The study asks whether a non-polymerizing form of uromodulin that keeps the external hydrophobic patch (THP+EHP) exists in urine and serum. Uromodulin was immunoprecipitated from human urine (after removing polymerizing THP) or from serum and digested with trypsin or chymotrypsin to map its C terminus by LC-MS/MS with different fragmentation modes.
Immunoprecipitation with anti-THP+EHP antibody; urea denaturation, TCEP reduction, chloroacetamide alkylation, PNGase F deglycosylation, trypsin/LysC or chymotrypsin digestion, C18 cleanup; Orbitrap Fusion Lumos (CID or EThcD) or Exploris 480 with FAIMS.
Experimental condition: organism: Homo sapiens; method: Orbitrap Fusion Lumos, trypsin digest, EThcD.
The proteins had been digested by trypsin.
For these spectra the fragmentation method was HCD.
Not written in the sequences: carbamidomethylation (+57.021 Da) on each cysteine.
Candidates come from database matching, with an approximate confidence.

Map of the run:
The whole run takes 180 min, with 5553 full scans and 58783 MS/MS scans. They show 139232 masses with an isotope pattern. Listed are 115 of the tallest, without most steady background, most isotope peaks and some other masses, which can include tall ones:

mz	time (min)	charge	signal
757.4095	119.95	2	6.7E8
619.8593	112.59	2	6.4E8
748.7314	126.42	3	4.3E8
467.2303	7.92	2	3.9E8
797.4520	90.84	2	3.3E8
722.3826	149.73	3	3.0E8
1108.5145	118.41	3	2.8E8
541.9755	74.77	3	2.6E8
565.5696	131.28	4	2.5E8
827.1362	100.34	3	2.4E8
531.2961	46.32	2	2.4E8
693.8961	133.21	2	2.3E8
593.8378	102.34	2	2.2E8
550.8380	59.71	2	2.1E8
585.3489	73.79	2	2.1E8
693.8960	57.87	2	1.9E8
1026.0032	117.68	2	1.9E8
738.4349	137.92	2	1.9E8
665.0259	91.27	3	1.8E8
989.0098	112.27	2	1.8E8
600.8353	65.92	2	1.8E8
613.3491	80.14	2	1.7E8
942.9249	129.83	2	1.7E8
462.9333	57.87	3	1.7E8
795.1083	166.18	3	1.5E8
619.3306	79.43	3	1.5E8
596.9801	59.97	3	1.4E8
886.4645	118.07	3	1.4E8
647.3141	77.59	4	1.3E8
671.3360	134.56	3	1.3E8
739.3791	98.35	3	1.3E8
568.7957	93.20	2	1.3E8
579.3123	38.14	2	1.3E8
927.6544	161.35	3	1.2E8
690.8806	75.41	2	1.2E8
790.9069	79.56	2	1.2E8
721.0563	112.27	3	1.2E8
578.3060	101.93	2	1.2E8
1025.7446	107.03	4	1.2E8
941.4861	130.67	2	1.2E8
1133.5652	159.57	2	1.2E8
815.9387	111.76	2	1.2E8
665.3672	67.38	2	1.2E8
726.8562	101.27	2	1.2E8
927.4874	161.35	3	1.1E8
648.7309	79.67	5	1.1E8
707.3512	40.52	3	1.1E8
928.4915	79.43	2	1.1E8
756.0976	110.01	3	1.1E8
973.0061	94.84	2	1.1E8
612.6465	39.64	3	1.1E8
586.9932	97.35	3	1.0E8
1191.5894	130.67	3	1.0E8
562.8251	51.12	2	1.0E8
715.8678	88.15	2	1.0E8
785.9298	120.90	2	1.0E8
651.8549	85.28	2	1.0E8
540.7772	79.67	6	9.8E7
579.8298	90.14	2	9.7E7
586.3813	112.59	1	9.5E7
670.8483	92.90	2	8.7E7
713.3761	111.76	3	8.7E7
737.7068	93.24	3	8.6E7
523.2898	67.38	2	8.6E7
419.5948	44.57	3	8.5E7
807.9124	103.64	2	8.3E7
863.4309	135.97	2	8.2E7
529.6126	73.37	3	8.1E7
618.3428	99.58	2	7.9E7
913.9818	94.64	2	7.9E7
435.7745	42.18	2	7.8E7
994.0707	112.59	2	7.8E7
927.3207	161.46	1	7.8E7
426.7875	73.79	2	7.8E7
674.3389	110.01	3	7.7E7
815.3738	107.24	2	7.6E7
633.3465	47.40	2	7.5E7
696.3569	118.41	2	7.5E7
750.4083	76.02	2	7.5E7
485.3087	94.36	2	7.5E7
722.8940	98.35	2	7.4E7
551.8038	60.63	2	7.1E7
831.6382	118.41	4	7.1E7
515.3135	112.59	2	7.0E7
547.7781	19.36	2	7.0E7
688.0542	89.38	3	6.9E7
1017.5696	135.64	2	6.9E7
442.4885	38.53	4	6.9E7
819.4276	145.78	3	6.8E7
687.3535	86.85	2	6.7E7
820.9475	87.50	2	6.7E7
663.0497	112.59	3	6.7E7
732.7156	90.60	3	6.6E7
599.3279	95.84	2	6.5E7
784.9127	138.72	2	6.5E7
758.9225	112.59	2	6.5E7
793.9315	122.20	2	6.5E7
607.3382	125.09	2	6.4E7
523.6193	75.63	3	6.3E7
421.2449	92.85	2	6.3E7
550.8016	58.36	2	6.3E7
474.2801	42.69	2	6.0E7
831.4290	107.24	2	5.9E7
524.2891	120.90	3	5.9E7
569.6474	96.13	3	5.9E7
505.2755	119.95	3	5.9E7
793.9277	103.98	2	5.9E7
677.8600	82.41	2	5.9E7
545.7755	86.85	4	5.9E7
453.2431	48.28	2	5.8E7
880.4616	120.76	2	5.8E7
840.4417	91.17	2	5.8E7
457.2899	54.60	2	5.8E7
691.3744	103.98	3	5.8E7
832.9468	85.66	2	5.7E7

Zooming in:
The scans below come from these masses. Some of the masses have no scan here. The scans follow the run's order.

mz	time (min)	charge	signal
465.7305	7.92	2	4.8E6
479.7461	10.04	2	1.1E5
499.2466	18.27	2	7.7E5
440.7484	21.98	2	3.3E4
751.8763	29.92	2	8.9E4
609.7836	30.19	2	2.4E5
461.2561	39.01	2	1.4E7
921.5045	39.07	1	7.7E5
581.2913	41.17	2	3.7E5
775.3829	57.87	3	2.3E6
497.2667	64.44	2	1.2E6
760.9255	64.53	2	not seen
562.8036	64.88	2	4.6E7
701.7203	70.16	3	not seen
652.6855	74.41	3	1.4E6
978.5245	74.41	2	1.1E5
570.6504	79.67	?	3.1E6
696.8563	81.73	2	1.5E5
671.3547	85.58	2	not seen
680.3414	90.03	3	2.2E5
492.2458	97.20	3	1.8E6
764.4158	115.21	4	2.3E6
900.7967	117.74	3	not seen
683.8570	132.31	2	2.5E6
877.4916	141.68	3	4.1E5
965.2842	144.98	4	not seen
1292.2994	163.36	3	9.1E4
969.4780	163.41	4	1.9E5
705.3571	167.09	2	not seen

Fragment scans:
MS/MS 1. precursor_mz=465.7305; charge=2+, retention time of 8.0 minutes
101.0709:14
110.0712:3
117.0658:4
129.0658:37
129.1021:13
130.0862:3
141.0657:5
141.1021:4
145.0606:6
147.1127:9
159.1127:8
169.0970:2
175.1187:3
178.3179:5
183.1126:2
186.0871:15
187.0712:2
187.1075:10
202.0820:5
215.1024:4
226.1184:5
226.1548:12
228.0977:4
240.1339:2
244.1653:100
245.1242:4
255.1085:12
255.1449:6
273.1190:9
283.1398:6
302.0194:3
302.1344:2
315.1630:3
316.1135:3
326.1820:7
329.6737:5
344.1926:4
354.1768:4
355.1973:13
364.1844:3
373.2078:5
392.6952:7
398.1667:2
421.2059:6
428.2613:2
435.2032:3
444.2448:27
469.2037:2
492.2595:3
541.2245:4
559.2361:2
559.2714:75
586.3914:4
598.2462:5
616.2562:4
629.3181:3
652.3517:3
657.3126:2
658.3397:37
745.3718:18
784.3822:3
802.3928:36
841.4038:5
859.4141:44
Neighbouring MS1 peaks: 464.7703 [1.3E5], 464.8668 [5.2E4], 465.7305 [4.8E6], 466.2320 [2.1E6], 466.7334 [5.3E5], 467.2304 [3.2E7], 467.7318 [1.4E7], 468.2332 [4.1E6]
Interpreted peaks:
147.11,y1+ +K
244.17,y2+ +P
373.21,y3+ +E
444.24,y4+ +A
559.27,y5+ +D
658.34,y6+ +V
329.67,y6++
745.37,y7+ +S
802.39,y8+ +G
859.41,y9+ +G
129.07,b2+ +AG
186.09,b3+ +G
273.12,b4+ +S
129.10,y1-H2O+
130.09,y1-NH3+
226.15,y2-H2O+
355.20,y3-H2O+
364.18,y7-H2O++
784.38,y8-H2O+
392.70,y8-H2O++
841.40,y9-H2O+
421.21,y9-H2O++
255.11,b4-H2O+
354.18,b5-H2O+
469.20,b6-H2O+
101.07,a2+
245.12,a4+
117.07,int GS-CO
145.06,int GS
159.11,int SV-CO
169.10,int SV-H2O
187.07,int DA
187.11,int SV
202.08,int GGS
215.10,int VD
302.13,int SVD
316.11,int DAE
Candidate: AGGSVDAEPK
How sure: 99%

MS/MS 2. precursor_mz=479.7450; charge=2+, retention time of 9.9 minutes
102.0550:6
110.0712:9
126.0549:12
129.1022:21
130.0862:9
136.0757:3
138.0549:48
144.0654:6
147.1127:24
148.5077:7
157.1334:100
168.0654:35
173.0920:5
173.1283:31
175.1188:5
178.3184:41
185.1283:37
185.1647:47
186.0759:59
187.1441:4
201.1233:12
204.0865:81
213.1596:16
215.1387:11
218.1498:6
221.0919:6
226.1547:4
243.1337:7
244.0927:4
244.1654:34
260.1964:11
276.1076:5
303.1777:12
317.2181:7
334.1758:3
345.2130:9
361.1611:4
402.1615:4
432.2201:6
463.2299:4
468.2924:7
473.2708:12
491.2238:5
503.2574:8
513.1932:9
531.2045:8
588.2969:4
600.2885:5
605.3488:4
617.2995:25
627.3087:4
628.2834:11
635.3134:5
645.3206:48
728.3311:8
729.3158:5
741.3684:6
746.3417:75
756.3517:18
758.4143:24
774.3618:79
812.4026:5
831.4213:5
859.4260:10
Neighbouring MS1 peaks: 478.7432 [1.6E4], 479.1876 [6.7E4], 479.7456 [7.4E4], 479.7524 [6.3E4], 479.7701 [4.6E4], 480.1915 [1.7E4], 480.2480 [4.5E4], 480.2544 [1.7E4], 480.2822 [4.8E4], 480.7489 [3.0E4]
Interpreted peaks:
147.11,y1+ +K
244.17,y2+ +P
345.21,y3+ +T
473.27,y4+ +Q
588.30,y5+ +D
645.32,y6+ +G
774.36,y7+ +E
185.13,b2+ +AL
129.10,y1-H2O+
130.09,y1-NH3+
226.15,y2-H2O+
627.31,y6-H2O+
756.35,y7-H2O+
157.13,a2+
402.16,int GDQT
102.06,immonium E
Candidate: ALEGDQTPK
How sure: 99%
Likely co-fragmented peptide: VIENAEGAR (2+, m/z 479.75): y1+ 175.12, b2+ 213.16, y3+ 303.18, y4+ 432.22, y5+ 503.26, y6+ 617.30, y7+ 746.34, y8+ 859.43

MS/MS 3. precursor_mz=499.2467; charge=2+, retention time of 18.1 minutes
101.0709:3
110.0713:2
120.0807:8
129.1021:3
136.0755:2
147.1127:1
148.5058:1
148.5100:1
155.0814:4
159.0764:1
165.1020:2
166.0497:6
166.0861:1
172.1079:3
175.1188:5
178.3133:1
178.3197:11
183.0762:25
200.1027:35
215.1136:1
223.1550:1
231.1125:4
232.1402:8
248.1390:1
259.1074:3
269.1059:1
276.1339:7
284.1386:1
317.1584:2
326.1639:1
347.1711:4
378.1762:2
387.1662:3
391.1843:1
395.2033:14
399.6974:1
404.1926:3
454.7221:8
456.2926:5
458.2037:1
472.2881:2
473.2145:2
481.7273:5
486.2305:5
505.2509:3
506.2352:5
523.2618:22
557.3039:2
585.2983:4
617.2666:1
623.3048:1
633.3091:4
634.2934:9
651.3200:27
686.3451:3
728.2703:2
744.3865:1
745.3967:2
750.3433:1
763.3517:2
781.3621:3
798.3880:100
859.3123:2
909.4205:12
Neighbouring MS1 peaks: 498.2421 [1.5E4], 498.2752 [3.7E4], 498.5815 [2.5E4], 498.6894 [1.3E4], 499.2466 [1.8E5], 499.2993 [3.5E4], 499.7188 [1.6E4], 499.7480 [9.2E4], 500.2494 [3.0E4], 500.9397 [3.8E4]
Interpreted peaks:
175.12,y1+ +R
232.14,y2+ +G
395.20,y3+ +Y
523.26,y4+ +Q
651.32,y5+ +Q
326.16,y5++
798.39,y6+ +F
399.70,y6++
200.10,b2+ +AQ
347.17,b3+ +F
215.11,y2-NH3+
378.18,y3-NH3+
505.25,y4-H2O+
506.24,y4-NH3+
634.29,y5-NH3+
781.36,y6-NH3+
391.18,y6-NH3++
909.42,y7-NH3+
183.08,b2-NH3+
458.20,b4-NH3+
172.11,a2+
248.14,int QF-CO
276.13,int QF
404.19,int QFQ
101.07,immonium Q
120.08,immonium F
136.08,immonium Y
Candidate: AQFQQYGR
How sure: 99%

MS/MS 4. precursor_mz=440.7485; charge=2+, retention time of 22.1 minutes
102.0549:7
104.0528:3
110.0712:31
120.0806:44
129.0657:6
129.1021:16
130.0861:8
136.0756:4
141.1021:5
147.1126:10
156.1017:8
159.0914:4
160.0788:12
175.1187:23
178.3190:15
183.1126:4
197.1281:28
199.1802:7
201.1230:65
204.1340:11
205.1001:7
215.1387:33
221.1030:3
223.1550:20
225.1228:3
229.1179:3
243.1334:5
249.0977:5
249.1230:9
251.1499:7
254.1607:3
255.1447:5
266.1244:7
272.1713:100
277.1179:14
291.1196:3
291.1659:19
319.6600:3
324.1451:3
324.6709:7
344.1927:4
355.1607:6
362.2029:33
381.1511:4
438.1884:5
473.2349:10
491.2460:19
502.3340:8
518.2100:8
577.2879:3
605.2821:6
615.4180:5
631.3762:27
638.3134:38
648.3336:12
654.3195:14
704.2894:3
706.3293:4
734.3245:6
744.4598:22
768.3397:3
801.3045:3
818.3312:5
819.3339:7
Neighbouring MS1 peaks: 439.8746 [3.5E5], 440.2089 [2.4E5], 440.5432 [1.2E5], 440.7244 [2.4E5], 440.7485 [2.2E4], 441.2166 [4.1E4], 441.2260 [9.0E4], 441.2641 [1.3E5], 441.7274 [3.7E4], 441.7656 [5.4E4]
Interpreted peaks:
147.11,y1+ +K
249.12,b2+ +TF
362.20,b3+ +L
491.25,b4+ +E
129.10,y1-H2O+
130.09,y1-NH3+
344.19,b3-H2O+
473.23,b4-H2O+
102.05,immonium E
120.08,immonium F
Candidate: TFLESRK
How sure: 60%

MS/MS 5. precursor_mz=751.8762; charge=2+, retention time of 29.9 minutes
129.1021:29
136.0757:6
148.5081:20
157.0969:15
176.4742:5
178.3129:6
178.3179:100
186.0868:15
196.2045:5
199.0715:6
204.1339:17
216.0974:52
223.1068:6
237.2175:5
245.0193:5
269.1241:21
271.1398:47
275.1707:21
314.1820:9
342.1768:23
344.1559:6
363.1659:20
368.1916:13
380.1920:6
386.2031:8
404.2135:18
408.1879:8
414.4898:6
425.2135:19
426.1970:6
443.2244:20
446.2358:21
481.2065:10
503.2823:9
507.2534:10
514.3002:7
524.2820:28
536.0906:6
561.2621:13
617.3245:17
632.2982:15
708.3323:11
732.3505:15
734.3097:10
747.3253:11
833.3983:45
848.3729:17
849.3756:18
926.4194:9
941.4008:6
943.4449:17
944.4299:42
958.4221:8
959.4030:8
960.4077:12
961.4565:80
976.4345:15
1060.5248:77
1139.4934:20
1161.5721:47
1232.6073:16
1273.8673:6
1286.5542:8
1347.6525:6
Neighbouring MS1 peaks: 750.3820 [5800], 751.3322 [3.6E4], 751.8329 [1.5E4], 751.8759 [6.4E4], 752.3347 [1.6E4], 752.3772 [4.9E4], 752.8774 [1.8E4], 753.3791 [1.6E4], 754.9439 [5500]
Interpreted peaks:
204.13,y2+ +GK
275.17,y3+ +A
404.21,y4+ +E
503.28,y5+ +V
617.32,y6+ +N
732.35,y7+ +D
833.40,y8+ +T
961.46,y9+ +Q
1060.52,y10+ +V
1161.57,y11+ +T
1232.61,y12+ +A
157.10,b2+ +GV
271.14,b3+ +N
342.18,b4+ +A
443.22,b5+ +T
386.20,y4-H2O+
943.44,y9-H2O+
944.43,y9-NH3+
425.21,b5-H2O+
426.20,b5-NH3+
524.28,b6-H2O+
129.10,a2+
314.18,a4+
186.09,int NA
Candidate: GVNATVQTDNVEAGK
How sure: 99%

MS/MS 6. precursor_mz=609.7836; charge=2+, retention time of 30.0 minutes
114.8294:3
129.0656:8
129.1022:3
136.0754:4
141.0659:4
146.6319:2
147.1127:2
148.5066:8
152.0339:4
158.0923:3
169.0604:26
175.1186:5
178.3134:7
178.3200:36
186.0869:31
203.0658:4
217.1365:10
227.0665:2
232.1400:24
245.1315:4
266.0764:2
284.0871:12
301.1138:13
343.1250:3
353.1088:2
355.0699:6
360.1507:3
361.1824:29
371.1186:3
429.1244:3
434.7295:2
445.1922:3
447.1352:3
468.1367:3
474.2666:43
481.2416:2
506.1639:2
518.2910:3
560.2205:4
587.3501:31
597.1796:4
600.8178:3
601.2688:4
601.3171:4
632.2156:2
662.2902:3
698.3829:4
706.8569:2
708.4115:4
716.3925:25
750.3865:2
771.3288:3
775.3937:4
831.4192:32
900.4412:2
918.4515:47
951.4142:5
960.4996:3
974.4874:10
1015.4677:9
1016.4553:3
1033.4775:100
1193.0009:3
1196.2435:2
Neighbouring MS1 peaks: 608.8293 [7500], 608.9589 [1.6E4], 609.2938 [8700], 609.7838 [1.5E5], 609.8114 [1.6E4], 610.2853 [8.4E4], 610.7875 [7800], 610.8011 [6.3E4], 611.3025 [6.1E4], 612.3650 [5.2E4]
Interpreted peaks:
175.12,y1+ +R
232.14,y2+ +G
361.18,y3+ +E
474.27,y4+ +I
587.35,y5+ +I
716.39,y6+ +E
831.42,y7+ +D
918.45,y8+ +S
1033.48,y9+ +D
186.09,b2+ +GQ
301.11,b3+ +D
632.22,b6+ +SDE
698.38,y6-H2O+
900.44,y8-H2O+
1015.47,y9-H2O+
1016.46,y9-NH3+
169.06,b2-NH3+
284.09,b3-NH3+
371.12,b4-NH3+
158.09,a2+
601.27,precursor-NH3++
203.07,int DS
445.19,int SDEI
447.14,int DSDE
Candidate: GQDSDEIIEGR
How sure: 99%

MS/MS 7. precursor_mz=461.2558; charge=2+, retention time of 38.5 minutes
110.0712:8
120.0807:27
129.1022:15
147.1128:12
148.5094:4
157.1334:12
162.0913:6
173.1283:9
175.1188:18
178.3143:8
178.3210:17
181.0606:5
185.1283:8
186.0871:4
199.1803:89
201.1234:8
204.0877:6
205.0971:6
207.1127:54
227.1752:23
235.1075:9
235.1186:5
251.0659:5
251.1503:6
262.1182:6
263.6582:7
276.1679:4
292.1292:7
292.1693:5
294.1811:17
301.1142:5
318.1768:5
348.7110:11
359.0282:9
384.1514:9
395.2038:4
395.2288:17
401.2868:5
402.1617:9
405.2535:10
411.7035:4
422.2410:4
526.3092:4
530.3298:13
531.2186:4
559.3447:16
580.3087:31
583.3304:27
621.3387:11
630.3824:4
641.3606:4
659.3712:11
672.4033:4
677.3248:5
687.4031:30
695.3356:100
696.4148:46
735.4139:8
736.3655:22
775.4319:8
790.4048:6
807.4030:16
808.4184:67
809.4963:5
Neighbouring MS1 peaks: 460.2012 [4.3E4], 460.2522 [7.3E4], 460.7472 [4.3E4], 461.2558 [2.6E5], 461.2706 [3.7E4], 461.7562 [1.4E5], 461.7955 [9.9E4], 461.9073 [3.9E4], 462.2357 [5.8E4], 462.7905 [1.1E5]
Interpreted peaks:
147.11,y1+ +K
294.18,y2+ +F
395.23,y3+ +T
580.31,y5+ +GQ
695.34,y6+ +D
808.42,y7+ +L
227.18,b2+ +IL
129.10,y1-H2O+
276.17,y2-H2O+
677.32,y6-H2O+
790.40,y7-H2O+
199.18,a2+
186.09,int GQ
301.11,int DGQ
402.16,int DGQT
120.08,immonium F
Candidate: ILDGQTFK
How sure: 99%

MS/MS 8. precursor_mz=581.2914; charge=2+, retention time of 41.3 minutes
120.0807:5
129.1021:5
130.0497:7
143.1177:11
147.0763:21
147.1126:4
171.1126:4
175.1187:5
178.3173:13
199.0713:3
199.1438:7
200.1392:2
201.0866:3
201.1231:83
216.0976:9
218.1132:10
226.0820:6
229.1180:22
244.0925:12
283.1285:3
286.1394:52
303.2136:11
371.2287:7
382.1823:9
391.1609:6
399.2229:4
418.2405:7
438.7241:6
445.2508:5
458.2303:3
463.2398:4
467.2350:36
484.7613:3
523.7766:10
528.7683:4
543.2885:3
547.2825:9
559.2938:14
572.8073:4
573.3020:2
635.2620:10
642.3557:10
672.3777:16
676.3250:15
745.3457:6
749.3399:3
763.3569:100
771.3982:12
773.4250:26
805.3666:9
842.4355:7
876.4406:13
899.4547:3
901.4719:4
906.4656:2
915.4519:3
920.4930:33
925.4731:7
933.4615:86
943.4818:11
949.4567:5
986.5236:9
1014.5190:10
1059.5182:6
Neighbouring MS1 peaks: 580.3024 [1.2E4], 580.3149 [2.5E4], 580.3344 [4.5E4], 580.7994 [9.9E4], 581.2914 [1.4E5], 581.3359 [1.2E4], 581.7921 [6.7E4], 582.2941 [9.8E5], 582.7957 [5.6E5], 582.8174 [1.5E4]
Interpreted peaks:
147.11,y1+ +K
303.21,y2+ +R
418.24,y3+ +D
547.28,y4+ +E
676.33,y5+ +E
763.36,y6+ +S
382.18,y6++
876.44,y7+ +I
438.72,y7++
933.46,y8+ +G
467.24,y8++
523.78,y9++ +I
229.12,b2+ +DI
286.14,b3+ +G
399.22,b4+ +I
129.10,y1-H2O+
745.35,y6-H2O+
915.45,y8-H2O+
458.23,y8-H2O++
201.12,a2+
371.23,a4+
143.12,int IG-CO
171.11,int IG
Candidate: DIGISEEDRK
How sure: 99%

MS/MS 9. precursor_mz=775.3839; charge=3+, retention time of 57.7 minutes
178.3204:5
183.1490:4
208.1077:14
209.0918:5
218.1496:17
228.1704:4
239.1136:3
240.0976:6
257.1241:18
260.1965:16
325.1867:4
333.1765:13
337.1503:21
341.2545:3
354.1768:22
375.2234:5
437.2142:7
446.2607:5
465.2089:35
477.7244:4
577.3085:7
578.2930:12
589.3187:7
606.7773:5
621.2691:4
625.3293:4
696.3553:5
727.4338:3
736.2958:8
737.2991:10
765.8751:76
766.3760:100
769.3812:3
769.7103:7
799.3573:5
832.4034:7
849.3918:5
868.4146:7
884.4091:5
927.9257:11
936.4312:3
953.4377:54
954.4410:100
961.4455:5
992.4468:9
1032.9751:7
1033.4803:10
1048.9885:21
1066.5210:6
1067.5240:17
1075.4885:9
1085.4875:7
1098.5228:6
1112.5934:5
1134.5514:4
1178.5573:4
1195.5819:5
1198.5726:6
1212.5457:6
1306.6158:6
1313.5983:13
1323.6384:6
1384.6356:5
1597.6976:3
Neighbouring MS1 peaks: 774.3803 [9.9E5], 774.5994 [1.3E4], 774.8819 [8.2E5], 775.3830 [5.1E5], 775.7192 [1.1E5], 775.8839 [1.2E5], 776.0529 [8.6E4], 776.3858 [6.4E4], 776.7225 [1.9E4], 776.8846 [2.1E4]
Interpreted peaks:
260.20,y2+ +LK
375.22,y3+ +D
589.32,y5+ +VD
832.40,y8+ +GAD
961.45,y9+ +E
1075.49,y10+ +N
1212.55,y11+ +H
606.78,y11++
1597.70,y15+
799.36,y15++
884.41,y17++ +AV
927.93,y18++ +S
992.45,y19++ +E
1048.99,y20++ +L
1098.52,y21++ +V
228.17,b2+ +KV
341.25,b3+ +L
727.43,b7+
1112.59,b11+
625.33,b12++ +H
868.41,b17++
1032.98,b20++ +VDD
766.38,b15-H2O++
769.38,precursor-H2O+++
769.71,precursor-NH3+++
257.12,int ANA
1033.48,b20++ 13C
Candidate: KVLESAVANAEHNEGADVDDLK
How sure: 99%
Likely co-fragmented peptide: QPQQLPCSYIDAK (2+, m/z 774.38): y2+ 218.15, y3+ 333.18, b3+ 354.18, y4+ 446.26, y6+ 696.36, y8+ 953.44, y9+ 1066.52

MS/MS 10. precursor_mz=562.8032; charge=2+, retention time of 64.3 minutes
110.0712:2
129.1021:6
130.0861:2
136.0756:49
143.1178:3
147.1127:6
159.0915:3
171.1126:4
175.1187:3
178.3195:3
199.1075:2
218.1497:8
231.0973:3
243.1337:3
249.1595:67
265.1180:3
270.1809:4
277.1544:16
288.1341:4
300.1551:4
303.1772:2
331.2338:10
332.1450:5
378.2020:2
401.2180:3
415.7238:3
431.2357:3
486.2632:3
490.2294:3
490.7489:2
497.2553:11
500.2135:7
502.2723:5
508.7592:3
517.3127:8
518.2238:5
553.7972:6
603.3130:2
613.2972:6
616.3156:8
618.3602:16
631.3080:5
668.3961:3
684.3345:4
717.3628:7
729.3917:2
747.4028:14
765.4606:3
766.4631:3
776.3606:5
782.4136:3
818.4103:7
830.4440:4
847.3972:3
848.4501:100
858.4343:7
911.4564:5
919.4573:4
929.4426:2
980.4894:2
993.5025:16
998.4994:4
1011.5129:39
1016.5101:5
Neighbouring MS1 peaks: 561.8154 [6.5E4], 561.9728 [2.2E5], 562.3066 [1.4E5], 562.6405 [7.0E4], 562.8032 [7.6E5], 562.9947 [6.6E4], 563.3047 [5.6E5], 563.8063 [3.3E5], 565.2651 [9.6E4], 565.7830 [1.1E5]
Interpreted peaks: none made
Candidate: unassigned
Seems to contain ions of: VGIIEGVPTTTNAQQR (3+, m/z 561.97): y1+ 175.12, b3+ 270.18, y2+ 303.18, y3+ 431.24, y4+ 502.27, y5+ 616.32, b7+ 668.40, y6+ 717.36, y7+ 818.41, y8+ 919.46, y9+ 1016.51

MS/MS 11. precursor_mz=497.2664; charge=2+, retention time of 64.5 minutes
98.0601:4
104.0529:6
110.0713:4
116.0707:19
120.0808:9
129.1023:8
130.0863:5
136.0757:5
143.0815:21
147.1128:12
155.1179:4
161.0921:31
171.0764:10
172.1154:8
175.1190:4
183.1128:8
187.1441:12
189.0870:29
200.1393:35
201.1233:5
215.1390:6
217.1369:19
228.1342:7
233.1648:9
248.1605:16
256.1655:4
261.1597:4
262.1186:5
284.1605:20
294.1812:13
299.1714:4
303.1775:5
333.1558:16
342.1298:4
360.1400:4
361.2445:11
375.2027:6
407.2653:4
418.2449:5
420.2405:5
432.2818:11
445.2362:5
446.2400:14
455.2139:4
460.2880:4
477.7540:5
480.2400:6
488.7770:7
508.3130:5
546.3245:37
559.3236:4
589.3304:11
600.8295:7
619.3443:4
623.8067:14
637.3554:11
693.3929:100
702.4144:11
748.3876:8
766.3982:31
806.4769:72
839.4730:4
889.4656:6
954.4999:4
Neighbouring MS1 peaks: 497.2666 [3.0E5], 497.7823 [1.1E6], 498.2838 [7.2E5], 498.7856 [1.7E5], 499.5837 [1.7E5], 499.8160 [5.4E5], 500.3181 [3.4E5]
Interpreted peaks:
147.11,y1+ +K
294.18,y2+ +F
407.27,y3+ +I
508.31,y4+ +T
637.36,y5+ +E
766.40,y6+ +E
228.13,b2+ +NL
129.10,y1-H2O+
130.09,y1-NH3+
619.34,y5-H2O+
748.39,y6-H2O+
200.14,a2+
120.08,immonium F
Candidate: NLEETIFK
How sure: 99%
Likely co-fragmented peptide: STLFNALTK (2+, m/z 497.78): b2+ 189.09, y2+ 248.16, y3+ 361.24, y4+ 432.28, y5+ 546.32, y6+ 693.39, y7+ 806.48

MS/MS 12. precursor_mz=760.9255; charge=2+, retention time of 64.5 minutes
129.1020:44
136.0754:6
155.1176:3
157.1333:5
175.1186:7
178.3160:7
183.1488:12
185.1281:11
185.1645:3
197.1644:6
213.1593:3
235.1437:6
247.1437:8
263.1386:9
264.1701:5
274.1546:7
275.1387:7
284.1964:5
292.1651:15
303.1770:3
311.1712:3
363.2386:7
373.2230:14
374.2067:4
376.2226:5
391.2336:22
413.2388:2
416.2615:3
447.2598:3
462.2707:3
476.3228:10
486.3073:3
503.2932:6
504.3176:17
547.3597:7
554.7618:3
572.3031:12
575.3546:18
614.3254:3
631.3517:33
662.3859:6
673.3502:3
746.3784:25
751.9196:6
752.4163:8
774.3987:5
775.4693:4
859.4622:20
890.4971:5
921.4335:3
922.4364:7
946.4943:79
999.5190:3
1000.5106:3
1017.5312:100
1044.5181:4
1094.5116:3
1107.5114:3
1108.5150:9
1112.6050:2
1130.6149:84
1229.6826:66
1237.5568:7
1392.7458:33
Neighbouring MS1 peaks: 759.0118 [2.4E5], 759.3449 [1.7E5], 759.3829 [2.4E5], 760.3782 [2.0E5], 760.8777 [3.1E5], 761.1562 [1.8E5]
Interpreted peaks:
175.12,y1+ +R
303.18,y2+ +Q
416.26,y3+ +L
503.29,y4+ +S
631.35,y5+ +Q
746.38,y6+ +D
859.46,y7+ +L
946.49,y8+ +S
1017.53,y9+ +A
1130.61,y10+ +L
1229.68,y11+ +V
1392.75,y12+ +Y
292.17,b2+ +KY
391.23,b3+ +V
504.32,b4+ +L
575.35,b5+ +A
662.39,b6+ +S
775.47,b7+ +L
890.50,b8+ +D
614.33,y5-NH3+
999.52,y9-H2O+
1000.51,y9-NH3+
1112.61,y10-H2O+
274.15,b2-H2O+
275.14,b2-NH3+
373.22,b3-H2O+
374.21,b3-NH3+
486.31,b4-H2O+
264.17,a2+
363.24,a3+
476.32,a4+
547.36,a5+
751.92,precursor-H2O++
752.42,precursor-NH3++
185.16,int VL-CO
213.16,int VL
235.14,int YV-CO
263.14,int YV
376.22,int YVL
447.26,int YVLA
136.08,immonium Y
Candidate: KYVLASLDQSLQR
How sure: 99%
Likely co-fragmented peptide: ALVEWM(+15.99)TTPEAQK (2+, m/z 760.38): b2+ 185.13, b3+ 284.20, b4+ 413.24, y5+ 572.30, y6+ 673.35, y7+ 774.40, y8+ 921.43, y9+ 1107.51

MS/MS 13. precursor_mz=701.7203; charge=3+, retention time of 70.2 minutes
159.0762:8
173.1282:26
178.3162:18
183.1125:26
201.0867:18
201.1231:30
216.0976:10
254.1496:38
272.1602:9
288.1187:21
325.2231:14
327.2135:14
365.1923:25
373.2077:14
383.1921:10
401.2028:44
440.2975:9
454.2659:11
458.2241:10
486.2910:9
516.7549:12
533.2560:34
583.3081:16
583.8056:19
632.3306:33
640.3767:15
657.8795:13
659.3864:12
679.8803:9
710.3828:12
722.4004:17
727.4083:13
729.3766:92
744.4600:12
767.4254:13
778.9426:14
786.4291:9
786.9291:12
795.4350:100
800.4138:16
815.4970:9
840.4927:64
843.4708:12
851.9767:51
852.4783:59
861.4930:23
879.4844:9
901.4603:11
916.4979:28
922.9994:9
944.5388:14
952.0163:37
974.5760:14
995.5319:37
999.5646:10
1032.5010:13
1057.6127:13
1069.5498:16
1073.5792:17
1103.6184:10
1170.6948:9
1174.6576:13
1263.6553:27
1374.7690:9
Interpreted peaks:
533.26,y4+
632.33,y5+ +V
729.38,y6+ +P
365.19,y6++
800.41,y7+ +A
901.46,y8+ +T
1069.55,y10+ +PA
583.81,y11++ +P
1263.66,y12+ +P
710.38,y13++ +R
795.44,y15++ +GL
851.98,y16++ +I
916.50,y17++ +E
952.02,y18++ +A
995.53,y19++ +S
201.12,b2+ +LS
272.16,b3+ +A
401.20,b4+ +E
840.49,b8+
1374.77,b14+
786.43,y15-H2O++
786.93,y15-NH3++
843.47,y16-NH3++
183.11,b2-H2O+
254.15,b3-H2O+
383.19,b4-H2O+
727.41,b15-H2O++
173.13,a2+
373.21,a4+
159.08,int SA
201.09,int AE
288.12,int SAE
325.22,int PVK
327.21,int GLR
440.30,int IGLR
454.27,int PVKE
583.31,int PVKEE
852.48,y16++ 13C
Candidate: LSAEIGLRPPPATAPVKEEQ
How sure: 99%

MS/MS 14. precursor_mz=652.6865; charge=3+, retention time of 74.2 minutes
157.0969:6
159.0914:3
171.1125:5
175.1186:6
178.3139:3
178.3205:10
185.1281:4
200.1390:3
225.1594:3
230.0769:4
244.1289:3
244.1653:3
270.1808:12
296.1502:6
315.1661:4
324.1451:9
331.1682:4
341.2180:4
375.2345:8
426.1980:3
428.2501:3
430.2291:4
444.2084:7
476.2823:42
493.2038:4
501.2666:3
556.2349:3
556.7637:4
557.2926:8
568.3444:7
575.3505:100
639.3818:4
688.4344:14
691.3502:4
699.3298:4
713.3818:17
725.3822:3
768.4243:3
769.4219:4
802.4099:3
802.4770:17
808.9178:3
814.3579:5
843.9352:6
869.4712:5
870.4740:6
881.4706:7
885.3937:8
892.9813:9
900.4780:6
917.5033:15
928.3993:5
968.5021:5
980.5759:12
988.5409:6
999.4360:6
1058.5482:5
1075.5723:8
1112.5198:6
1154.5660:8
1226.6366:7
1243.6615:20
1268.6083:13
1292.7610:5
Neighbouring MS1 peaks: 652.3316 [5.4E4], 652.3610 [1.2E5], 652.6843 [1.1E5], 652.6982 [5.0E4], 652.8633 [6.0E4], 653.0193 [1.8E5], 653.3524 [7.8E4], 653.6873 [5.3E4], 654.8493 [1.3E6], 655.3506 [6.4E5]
Interpreted peaks:
175.12,y1+ +R
375.23,y3+ +SL
476.28,y4+ +T
575.35,y5+ +V
688.43,y6+ +I
802.48,y7+ +N
917.50,y8+ +D
988.54,y9+ +A
1075.57,y10+ +S
1243.66,y12+ +PA
843.94,y16++
900.48,y17++ +I
157.10,b2+ +GV
270.18,b3+ +I
341.22,b4+ +A
713.38,b7+ +DKE
881.47,b9+ +PA
968.50,b10+ +S
1154.57,b12+ +AD
1268.61,b13+ +N
691.35,b14++ +I
1058.55,y10-NH3+
1226.64,y12-NH3+
185.13,int IA
230.08,int DN
244.13,int DK
315.17,int ADK
428.25,int IADK
444.21,int ADKE
556.23,int PASADN
Candidate: GVIADKEPASADNIVTSLR
How sure: 99%

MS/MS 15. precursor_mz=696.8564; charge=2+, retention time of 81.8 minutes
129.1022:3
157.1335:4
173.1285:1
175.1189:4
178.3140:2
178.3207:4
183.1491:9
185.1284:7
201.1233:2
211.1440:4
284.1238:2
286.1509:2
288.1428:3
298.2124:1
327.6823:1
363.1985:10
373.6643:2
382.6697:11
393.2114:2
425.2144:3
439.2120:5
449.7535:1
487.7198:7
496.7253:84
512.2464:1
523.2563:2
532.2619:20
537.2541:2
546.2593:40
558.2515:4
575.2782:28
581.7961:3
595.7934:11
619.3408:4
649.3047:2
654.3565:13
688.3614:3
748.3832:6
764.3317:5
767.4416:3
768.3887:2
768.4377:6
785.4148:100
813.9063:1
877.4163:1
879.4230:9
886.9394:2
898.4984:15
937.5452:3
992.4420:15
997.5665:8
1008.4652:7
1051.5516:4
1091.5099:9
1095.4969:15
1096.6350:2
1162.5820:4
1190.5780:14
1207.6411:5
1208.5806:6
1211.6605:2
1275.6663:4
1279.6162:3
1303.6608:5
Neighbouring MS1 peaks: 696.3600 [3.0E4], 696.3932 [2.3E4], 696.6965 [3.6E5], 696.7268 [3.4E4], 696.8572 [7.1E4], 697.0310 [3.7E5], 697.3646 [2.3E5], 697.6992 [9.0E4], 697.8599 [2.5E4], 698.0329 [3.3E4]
Interpreted peaks:
175.12,y1+ +R
619.34,y5+
748.38,y6+ +E
879.42,y7+ +M
1008.47,y8+ +E
1095.50,y9+ +S
1208.58,y10+ +L
1279.62,y11+ +A
185.13,b2+ +IA
298.21,b3+ +L
286.15,y2-H2O+
1190.58,y10-H2O+
595.79,y10-H2O++
157.13,a2+
Candidate: IALSEMETTIER
How sure: 99%
Likely co-fragmented peptide: ERPEHDIDVVIPIPDTSR (3+, m/z 696.70): y3+ 363.20, b4+ 512.25, y5+ 575.28, b5+ 649.30, y6+ 688.36, b6+ 764.33, y7+ 785.41, b7+ 877.42, y8+ 898.50, b8+ 992.44, y9+ 997.57, b9+ 1091.51, y10+ 1096.64, y11+ 1211.66, b11+ 1303.66

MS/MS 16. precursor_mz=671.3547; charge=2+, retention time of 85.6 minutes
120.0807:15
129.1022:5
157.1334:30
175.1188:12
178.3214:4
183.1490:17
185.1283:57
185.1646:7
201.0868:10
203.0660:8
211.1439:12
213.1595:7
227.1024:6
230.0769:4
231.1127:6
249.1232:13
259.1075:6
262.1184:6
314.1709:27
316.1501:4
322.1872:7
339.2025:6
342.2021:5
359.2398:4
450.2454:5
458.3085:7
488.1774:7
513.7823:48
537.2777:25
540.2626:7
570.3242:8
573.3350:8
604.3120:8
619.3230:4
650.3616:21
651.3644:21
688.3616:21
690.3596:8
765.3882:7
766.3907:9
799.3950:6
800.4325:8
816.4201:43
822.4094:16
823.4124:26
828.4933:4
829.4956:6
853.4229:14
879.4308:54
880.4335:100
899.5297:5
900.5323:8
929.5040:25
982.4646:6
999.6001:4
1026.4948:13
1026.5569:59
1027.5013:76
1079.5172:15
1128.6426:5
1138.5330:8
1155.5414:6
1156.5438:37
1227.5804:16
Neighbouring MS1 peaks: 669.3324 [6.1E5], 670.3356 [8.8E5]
Interpreted peaks:
175.12,y1+ +R
359.24,y3+ +LA
458.31,y4+ +V
573.34,y5+ +D
688.36,y6+ +D
816.42,y7+ +Q
929.50,y8+ +L
1026.56,y9+ +P
513.78,y9++
570.32,y10++ +L
203.07,b2+ +SD
316.15,b3+ +L
799.40,y7-NH3+
619.32,y11-NH3++
1079.52,b10-NH3+
339.20,int PLQ
Candidate: SDLPLQDDVLAR
How sure: 99%
Likely co-fragmented peptide: LAEFGGDISQFR (2+, m/z 670.34): b2+ 185.13, b3+ 314.17, y2+ 322.19, y3+ 450.25, y4+ 537.28, y5+ 650.36, y6+ 765.39, y7+ 822.41, y8+ 879.43, y9+ 1026.49, y10+ 1155.54

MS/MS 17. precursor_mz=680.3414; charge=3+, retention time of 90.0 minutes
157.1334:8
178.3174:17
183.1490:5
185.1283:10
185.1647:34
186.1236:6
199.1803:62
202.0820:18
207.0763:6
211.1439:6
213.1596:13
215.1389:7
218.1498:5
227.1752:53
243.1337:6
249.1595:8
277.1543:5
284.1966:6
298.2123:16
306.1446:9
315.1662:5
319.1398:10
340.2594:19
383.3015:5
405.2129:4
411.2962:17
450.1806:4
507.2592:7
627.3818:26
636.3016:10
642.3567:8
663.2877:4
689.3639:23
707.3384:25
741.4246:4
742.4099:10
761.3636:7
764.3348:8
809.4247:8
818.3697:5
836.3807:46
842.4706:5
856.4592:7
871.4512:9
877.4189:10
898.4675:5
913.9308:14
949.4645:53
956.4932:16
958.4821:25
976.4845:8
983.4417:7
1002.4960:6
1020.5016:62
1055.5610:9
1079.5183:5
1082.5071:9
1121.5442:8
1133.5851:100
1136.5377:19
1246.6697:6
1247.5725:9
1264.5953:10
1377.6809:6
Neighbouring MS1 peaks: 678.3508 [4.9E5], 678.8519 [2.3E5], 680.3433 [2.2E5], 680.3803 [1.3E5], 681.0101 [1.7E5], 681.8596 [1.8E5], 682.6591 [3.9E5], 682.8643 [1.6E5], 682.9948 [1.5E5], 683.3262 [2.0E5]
Interpreted peaks:
689.36,y6+
1079.52,y10+
1136.54,y11+ +G
1264.60,y12+ +Q
1377.68,y13+ +I
913.93,y17++
213.16,b2+ +VI
1247.57,y12-NH3+
185.16,a2+
Candidate: VIGNFMIQGGGFEPGMKEK
How sure: 90%
Likely co-fragmented peptide: IILALEAEQMTK (2+, m/z 680.38): b2+ 227.18, b3+ 340.26, b4+ 411.30, y4+ 507.26, y5+ 636.30, y6+ 707.34, y7+ 836.38, y8+ 949.46, y9+ 1020.50, y10+ 1133.59, y11+ 1246.67

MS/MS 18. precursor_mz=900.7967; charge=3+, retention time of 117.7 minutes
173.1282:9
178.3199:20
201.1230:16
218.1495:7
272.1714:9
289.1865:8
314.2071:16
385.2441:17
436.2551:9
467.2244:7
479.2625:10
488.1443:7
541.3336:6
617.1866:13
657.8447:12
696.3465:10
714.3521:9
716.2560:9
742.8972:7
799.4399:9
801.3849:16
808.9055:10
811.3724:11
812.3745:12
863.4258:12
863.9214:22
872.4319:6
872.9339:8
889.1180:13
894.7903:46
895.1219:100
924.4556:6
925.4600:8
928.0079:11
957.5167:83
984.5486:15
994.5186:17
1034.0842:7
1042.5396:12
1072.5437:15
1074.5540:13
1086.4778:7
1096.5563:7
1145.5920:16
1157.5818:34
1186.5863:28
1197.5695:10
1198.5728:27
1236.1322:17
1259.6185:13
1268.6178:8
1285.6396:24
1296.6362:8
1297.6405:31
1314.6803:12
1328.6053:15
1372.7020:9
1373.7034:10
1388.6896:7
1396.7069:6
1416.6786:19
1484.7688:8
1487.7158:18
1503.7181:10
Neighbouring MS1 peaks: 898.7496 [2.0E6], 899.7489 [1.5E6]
Interpreted peaks:
957.52,y8+
479.26,y8++
1072.54,y9+ +D
1186.59,y10+ +N
1314.68,y11+ +K
657.84,y11++
742.90,y13++ +GI
799.44,y14++ +L
928.01,y16++ +KE
984.55,y17++ +L
1034.08,y18++ +V
1236.13,y21++ +CDE
872.43,b15++
488.14,b4-NH3+
617.19,b5-NH3+
716.26,b6-NH3+
1086.48,b9-NH3+
1198.57,b10-H2O+
863.43,b15-H2O++
863.92,b15-NH3++
894.79,precursor-H2O+++
895.12,precursor-NH3+++
872.93,b15++ 13C
Candidate: QTCDEVLKELGIKNDPQLELAMR
How sure: 90%

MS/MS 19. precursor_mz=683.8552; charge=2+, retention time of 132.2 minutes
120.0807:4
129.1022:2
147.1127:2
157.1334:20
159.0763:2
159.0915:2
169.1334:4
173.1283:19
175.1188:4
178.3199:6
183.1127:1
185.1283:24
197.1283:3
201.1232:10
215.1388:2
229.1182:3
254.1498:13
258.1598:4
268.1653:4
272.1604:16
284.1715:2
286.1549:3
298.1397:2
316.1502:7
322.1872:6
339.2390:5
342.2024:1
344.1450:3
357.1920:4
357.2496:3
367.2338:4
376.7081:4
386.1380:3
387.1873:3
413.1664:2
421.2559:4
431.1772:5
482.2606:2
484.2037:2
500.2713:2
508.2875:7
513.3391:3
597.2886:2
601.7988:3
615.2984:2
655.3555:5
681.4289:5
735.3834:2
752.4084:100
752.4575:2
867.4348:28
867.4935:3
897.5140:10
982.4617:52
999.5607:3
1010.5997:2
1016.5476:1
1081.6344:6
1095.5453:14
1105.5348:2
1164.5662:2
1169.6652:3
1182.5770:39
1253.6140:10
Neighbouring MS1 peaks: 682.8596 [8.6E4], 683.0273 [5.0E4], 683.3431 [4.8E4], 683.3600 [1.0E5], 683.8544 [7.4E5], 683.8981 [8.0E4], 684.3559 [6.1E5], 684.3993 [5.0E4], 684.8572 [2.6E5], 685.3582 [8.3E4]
Interpreted peaks:
175.12,y1+ +R
322.19,y2+ +F
421.26,y3+ +V
508.29,y4+ +S
655.36,y5+ +F
752.41,y6+ +P
376.71,y6++
867.43,y7+ +D
982.46,y8+ +D
1095.55,y9+ +L
1182.58,y10+ +S
1253.61,y11+ +A
185.13,b2+ +LA
272.16,b3+ +S
500.27,b5+ +LD
615.30,b6+ +D
735.38,y6-NH3+
1164.57,y10-H2O+
254.15,b3-H2O+
367.23,b4-H2O+
482.26,b5-H2O+
597.29,b6-H2O+
157.13,a2+
159.08,int AS
173.13,int SL-CO
183.11,int SL-H2O
201.12,int SL
229.12,int LD
298.14,int SLD-H2O
316.15,int SLD
344.15,int LDD
387.19,int ASLD
431.18,int SLDD
120.08,immonium F
Candidate: LASLDDPFSVFR
How sure: 99%

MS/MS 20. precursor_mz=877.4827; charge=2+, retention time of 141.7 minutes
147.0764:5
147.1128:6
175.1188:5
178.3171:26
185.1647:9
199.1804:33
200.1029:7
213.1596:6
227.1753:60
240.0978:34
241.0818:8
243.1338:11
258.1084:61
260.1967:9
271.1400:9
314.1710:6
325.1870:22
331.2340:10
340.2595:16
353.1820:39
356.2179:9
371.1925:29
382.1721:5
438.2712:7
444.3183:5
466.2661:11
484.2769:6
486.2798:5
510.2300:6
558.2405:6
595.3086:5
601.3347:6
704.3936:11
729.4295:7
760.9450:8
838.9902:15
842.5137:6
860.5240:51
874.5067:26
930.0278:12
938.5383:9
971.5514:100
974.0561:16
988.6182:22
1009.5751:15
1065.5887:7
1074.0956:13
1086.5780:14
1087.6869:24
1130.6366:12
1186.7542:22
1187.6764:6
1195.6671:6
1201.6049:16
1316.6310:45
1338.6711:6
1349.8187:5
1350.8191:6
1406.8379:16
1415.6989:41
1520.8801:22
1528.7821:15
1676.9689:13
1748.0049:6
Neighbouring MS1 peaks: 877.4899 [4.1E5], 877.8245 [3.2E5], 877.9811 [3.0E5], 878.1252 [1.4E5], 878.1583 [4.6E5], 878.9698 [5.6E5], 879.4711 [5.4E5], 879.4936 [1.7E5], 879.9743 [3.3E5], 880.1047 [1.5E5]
Interpreted peaks: none made
Candidate: unassigned
Seems to contain ions of: EQIIEAAQAGVNGYVVKPFTALALK (3+, m/z 877.49): y1+ 147.11, b2+ 258.11, y2+ 260.20, y3+ 331.23, b3+ 371.19, y4+ 444.32, b4+ 484.28, y8+ 860.52, y9+ 988.62, y10+ 1087.69, y11+ 1186.75, y12+ 1349.82, y13+ 1406.84, y14+ 1520.88, y16+ 1676.97, y17+ 1748.00

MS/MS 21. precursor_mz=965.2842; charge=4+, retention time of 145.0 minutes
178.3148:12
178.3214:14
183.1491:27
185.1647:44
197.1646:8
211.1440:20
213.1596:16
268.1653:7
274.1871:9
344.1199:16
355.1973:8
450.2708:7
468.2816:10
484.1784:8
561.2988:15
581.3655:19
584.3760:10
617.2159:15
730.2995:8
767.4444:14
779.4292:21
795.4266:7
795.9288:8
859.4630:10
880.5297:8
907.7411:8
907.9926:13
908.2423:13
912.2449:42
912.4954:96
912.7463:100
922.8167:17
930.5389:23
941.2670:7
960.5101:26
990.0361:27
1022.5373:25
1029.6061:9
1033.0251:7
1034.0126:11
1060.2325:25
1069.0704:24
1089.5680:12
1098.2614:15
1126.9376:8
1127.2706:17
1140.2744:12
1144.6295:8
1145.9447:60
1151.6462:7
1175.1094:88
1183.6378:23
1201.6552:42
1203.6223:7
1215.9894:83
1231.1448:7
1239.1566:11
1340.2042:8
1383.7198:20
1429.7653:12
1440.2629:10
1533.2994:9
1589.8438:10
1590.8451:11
Interpreted peaks:
274.19,y2+ +VR
561.30,y5+ +TGE
859.46,y9+
960.51,y10+ +T
990.04,y20++
1069.07,y22++ +GT
1175.11,y24++ +PD
1239.16,y25++ +K
1340.20,y27++ +TT
1383.72,y28++ +S
922.82,y28+++
1440.26,y29++ +L
1533.30,y30++ +W
1022.54,y30+++
1589.84,y31++ +L
1060.23,y31+++
1126.94,y33+++ +SL
1145.94,y34+++ +G
1183.64,y35+++ +L
1215.99,y36+++ +P
912.24,y36++++
213.16,b2+ +VI
185.16,a2+
183.15,int IP-CO
211.14,int IP
268.17,int PLG
355.20,int PLGS
468.28,int PLGSL
581.37,int PLGSLL
912.50,y36++++ 13C
912.75,y36++++ 13C2
1127.27,y33+++ 13C
Candidate: VIPLGSLLWLSTTKPDGTPLARPVAAQDTGGAITGEVR
How sure: 90%

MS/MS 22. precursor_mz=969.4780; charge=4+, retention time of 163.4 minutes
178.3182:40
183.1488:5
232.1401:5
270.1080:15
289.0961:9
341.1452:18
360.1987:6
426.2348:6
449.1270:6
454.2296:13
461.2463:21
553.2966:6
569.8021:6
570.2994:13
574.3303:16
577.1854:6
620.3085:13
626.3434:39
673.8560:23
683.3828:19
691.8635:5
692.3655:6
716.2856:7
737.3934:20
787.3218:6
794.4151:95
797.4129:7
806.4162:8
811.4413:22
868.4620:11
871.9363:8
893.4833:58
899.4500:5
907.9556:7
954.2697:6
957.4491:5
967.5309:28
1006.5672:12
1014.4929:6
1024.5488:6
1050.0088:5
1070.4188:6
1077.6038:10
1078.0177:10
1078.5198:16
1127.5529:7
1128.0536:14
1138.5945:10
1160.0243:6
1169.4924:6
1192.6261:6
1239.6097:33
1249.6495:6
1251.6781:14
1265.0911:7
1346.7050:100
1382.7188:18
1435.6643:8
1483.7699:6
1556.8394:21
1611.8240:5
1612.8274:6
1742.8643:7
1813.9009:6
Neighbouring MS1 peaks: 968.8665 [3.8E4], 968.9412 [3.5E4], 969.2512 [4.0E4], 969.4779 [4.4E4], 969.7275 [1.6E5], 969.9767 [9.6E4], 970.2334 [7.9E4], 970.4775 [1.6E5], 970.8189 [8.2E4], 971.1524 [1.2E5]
Interpreted peaks:
232.14,y2+ +GR
360.20,y3+ +Q
461.25,y4+ +T
574.33,y5+ +I
737.39,y6+ +Y
794.42,y7+ +G
893.48,y8+ +V
1006.57,y9+ +I
1077.60,y10+ +A
1192.63,y11+ +D
1249.65,y12+ +G
1346.71,y13+ +P
673.86,y13++
1556.84,y15+ +PL
570.30,b5+
683.38,b6+ +I
811.44,b7+ +Q
868.46,b8+ +G
967.53,b9+ +V
1024.55,b10+ +G
1138.59,b11+ +N
569.80,b11++
1251.68,b12+ +L
626.34,b12++
1382.72,b13+ +M
691.86,b13++
1483.77,b14+ +T
1611.82,b15+ +Q
806.42,b15++
1742.86,b16+ +M
871.94,b16++
1813.90,b17+ +A
1160.02,b21++
1265.09,b23++ +PL
797.41,b15-H2O++
270.11,int PGD
289.10,int CQ
341.15,int PGDA
449.13,int CCQ
454.23,int PGDAI
553.30,int PGDAIV
692.37,b13++ 13C
1612.83,b15+ 13C
Candidate: RGDIQIQGVGNLMTQMAGCCQPLPGDAIVGYITQGR
How sure: 99%

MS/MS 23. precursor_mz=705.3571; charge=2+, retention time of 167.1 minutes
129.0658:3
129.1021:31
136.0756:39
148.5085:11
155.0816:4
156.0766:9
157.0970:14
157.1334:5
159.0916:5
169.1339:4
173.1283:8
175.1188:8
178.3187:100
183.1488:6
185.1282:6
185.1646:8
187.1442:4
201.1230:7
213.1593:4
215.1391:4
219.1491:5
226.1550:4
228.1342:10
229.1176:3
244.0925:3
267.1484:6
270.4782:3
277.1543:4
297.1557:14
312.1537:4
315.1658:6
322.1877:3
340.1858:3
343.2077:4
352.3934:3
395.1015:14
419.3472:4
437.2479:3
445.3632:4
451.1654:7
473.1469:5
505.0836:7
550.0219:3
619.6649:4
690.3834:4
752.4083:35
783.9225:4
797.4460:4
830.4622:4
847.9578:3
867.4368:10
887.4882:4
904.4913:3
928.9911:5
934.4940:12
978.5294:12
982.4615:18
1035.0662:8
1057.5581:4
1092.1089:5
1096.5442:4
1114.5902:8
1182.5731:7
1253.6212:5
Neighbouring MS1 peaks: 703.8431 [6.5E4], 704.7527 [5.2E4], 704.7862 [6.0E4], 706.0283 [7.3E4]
Compared with scan 19, this peptide measures about 43.00 Da heavier. Shared peaks include that scan's y1+, y2+, y6+, y7+, y8+, y10+ and y11+. Shifted by that mass: scan 19's b2+ to 228.13, b3+ to 315.17.
Interpreted peaks:
175.12,y1+ +R
322.19,y2+ +F
752.41,y6+
867.44,y7+ +D
982.46,y8+ +D
1182.57,y10+ +SL
1253.62,y11+ +A
157.10,b1+ +(+43.01)-L
228.13,b2+ +A
315.17,b3+ +S
297.16,b3-H2O+
129.10,a1+
Candidate: (+43.01)-LASLDDPFSVFR
How sure: 90%

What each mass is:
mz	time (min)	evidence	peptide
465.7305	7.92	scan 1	AGGSVDAEPK
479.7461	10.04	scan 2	ALEGDQTPK
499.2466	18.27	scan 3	AQFQQYGR
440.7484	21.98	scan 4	TFLESRK (uncertain)
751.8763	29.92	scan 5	GVNATVQTDNVEAGK
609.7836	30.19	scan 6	GQDSDEIIEGR
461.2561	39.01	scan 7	ILDGQTFK
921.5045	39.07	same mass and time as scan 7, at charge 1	ILDGQTFK
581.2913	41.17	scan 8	DIGISEEDRK
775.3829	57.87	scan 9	KVLESAVANAEHNEGADVDDLK
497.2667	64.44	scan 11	NLEETIFK
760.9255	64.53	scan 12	KYVLASLDQSLQR
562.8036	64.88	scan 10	unknown
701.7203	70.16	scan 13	LSAEIGLRPPPATAPVKEEQ
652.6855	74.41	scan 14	GVIADKEPASADNIVTSLR
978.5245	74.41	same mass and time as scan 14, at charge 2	GVIADKEPASADNIVTSLR
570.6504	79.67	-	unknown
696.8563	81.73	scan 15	IALSEMETTIER
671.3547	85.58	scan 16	SDLPLQDDVLAR
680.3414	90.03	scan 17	VIGNFMIQGGGFEPGMKEK
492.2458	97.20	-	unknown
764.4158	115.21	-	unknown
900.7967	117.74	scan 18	QTCDEVLKELGIKNDPQLELAMR
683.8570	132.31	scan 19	LASLDDPFSVFR
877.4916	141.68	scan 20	unknown
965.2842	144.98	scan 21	VIPLGSLLWLSTTKPDGTPLARPVAAQDTGGAITGEVR
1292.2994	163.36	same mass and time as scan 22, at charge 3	RGDIQIQGVGNLMTQMAGCCQPLPGDAIVGYITQGR
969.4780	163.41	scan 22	RGDIQIQGVGNLMTQMAGCCQPLPGDAIVGYITQGR
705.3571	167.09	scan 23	(+43.01)-LASLDDPFSVFR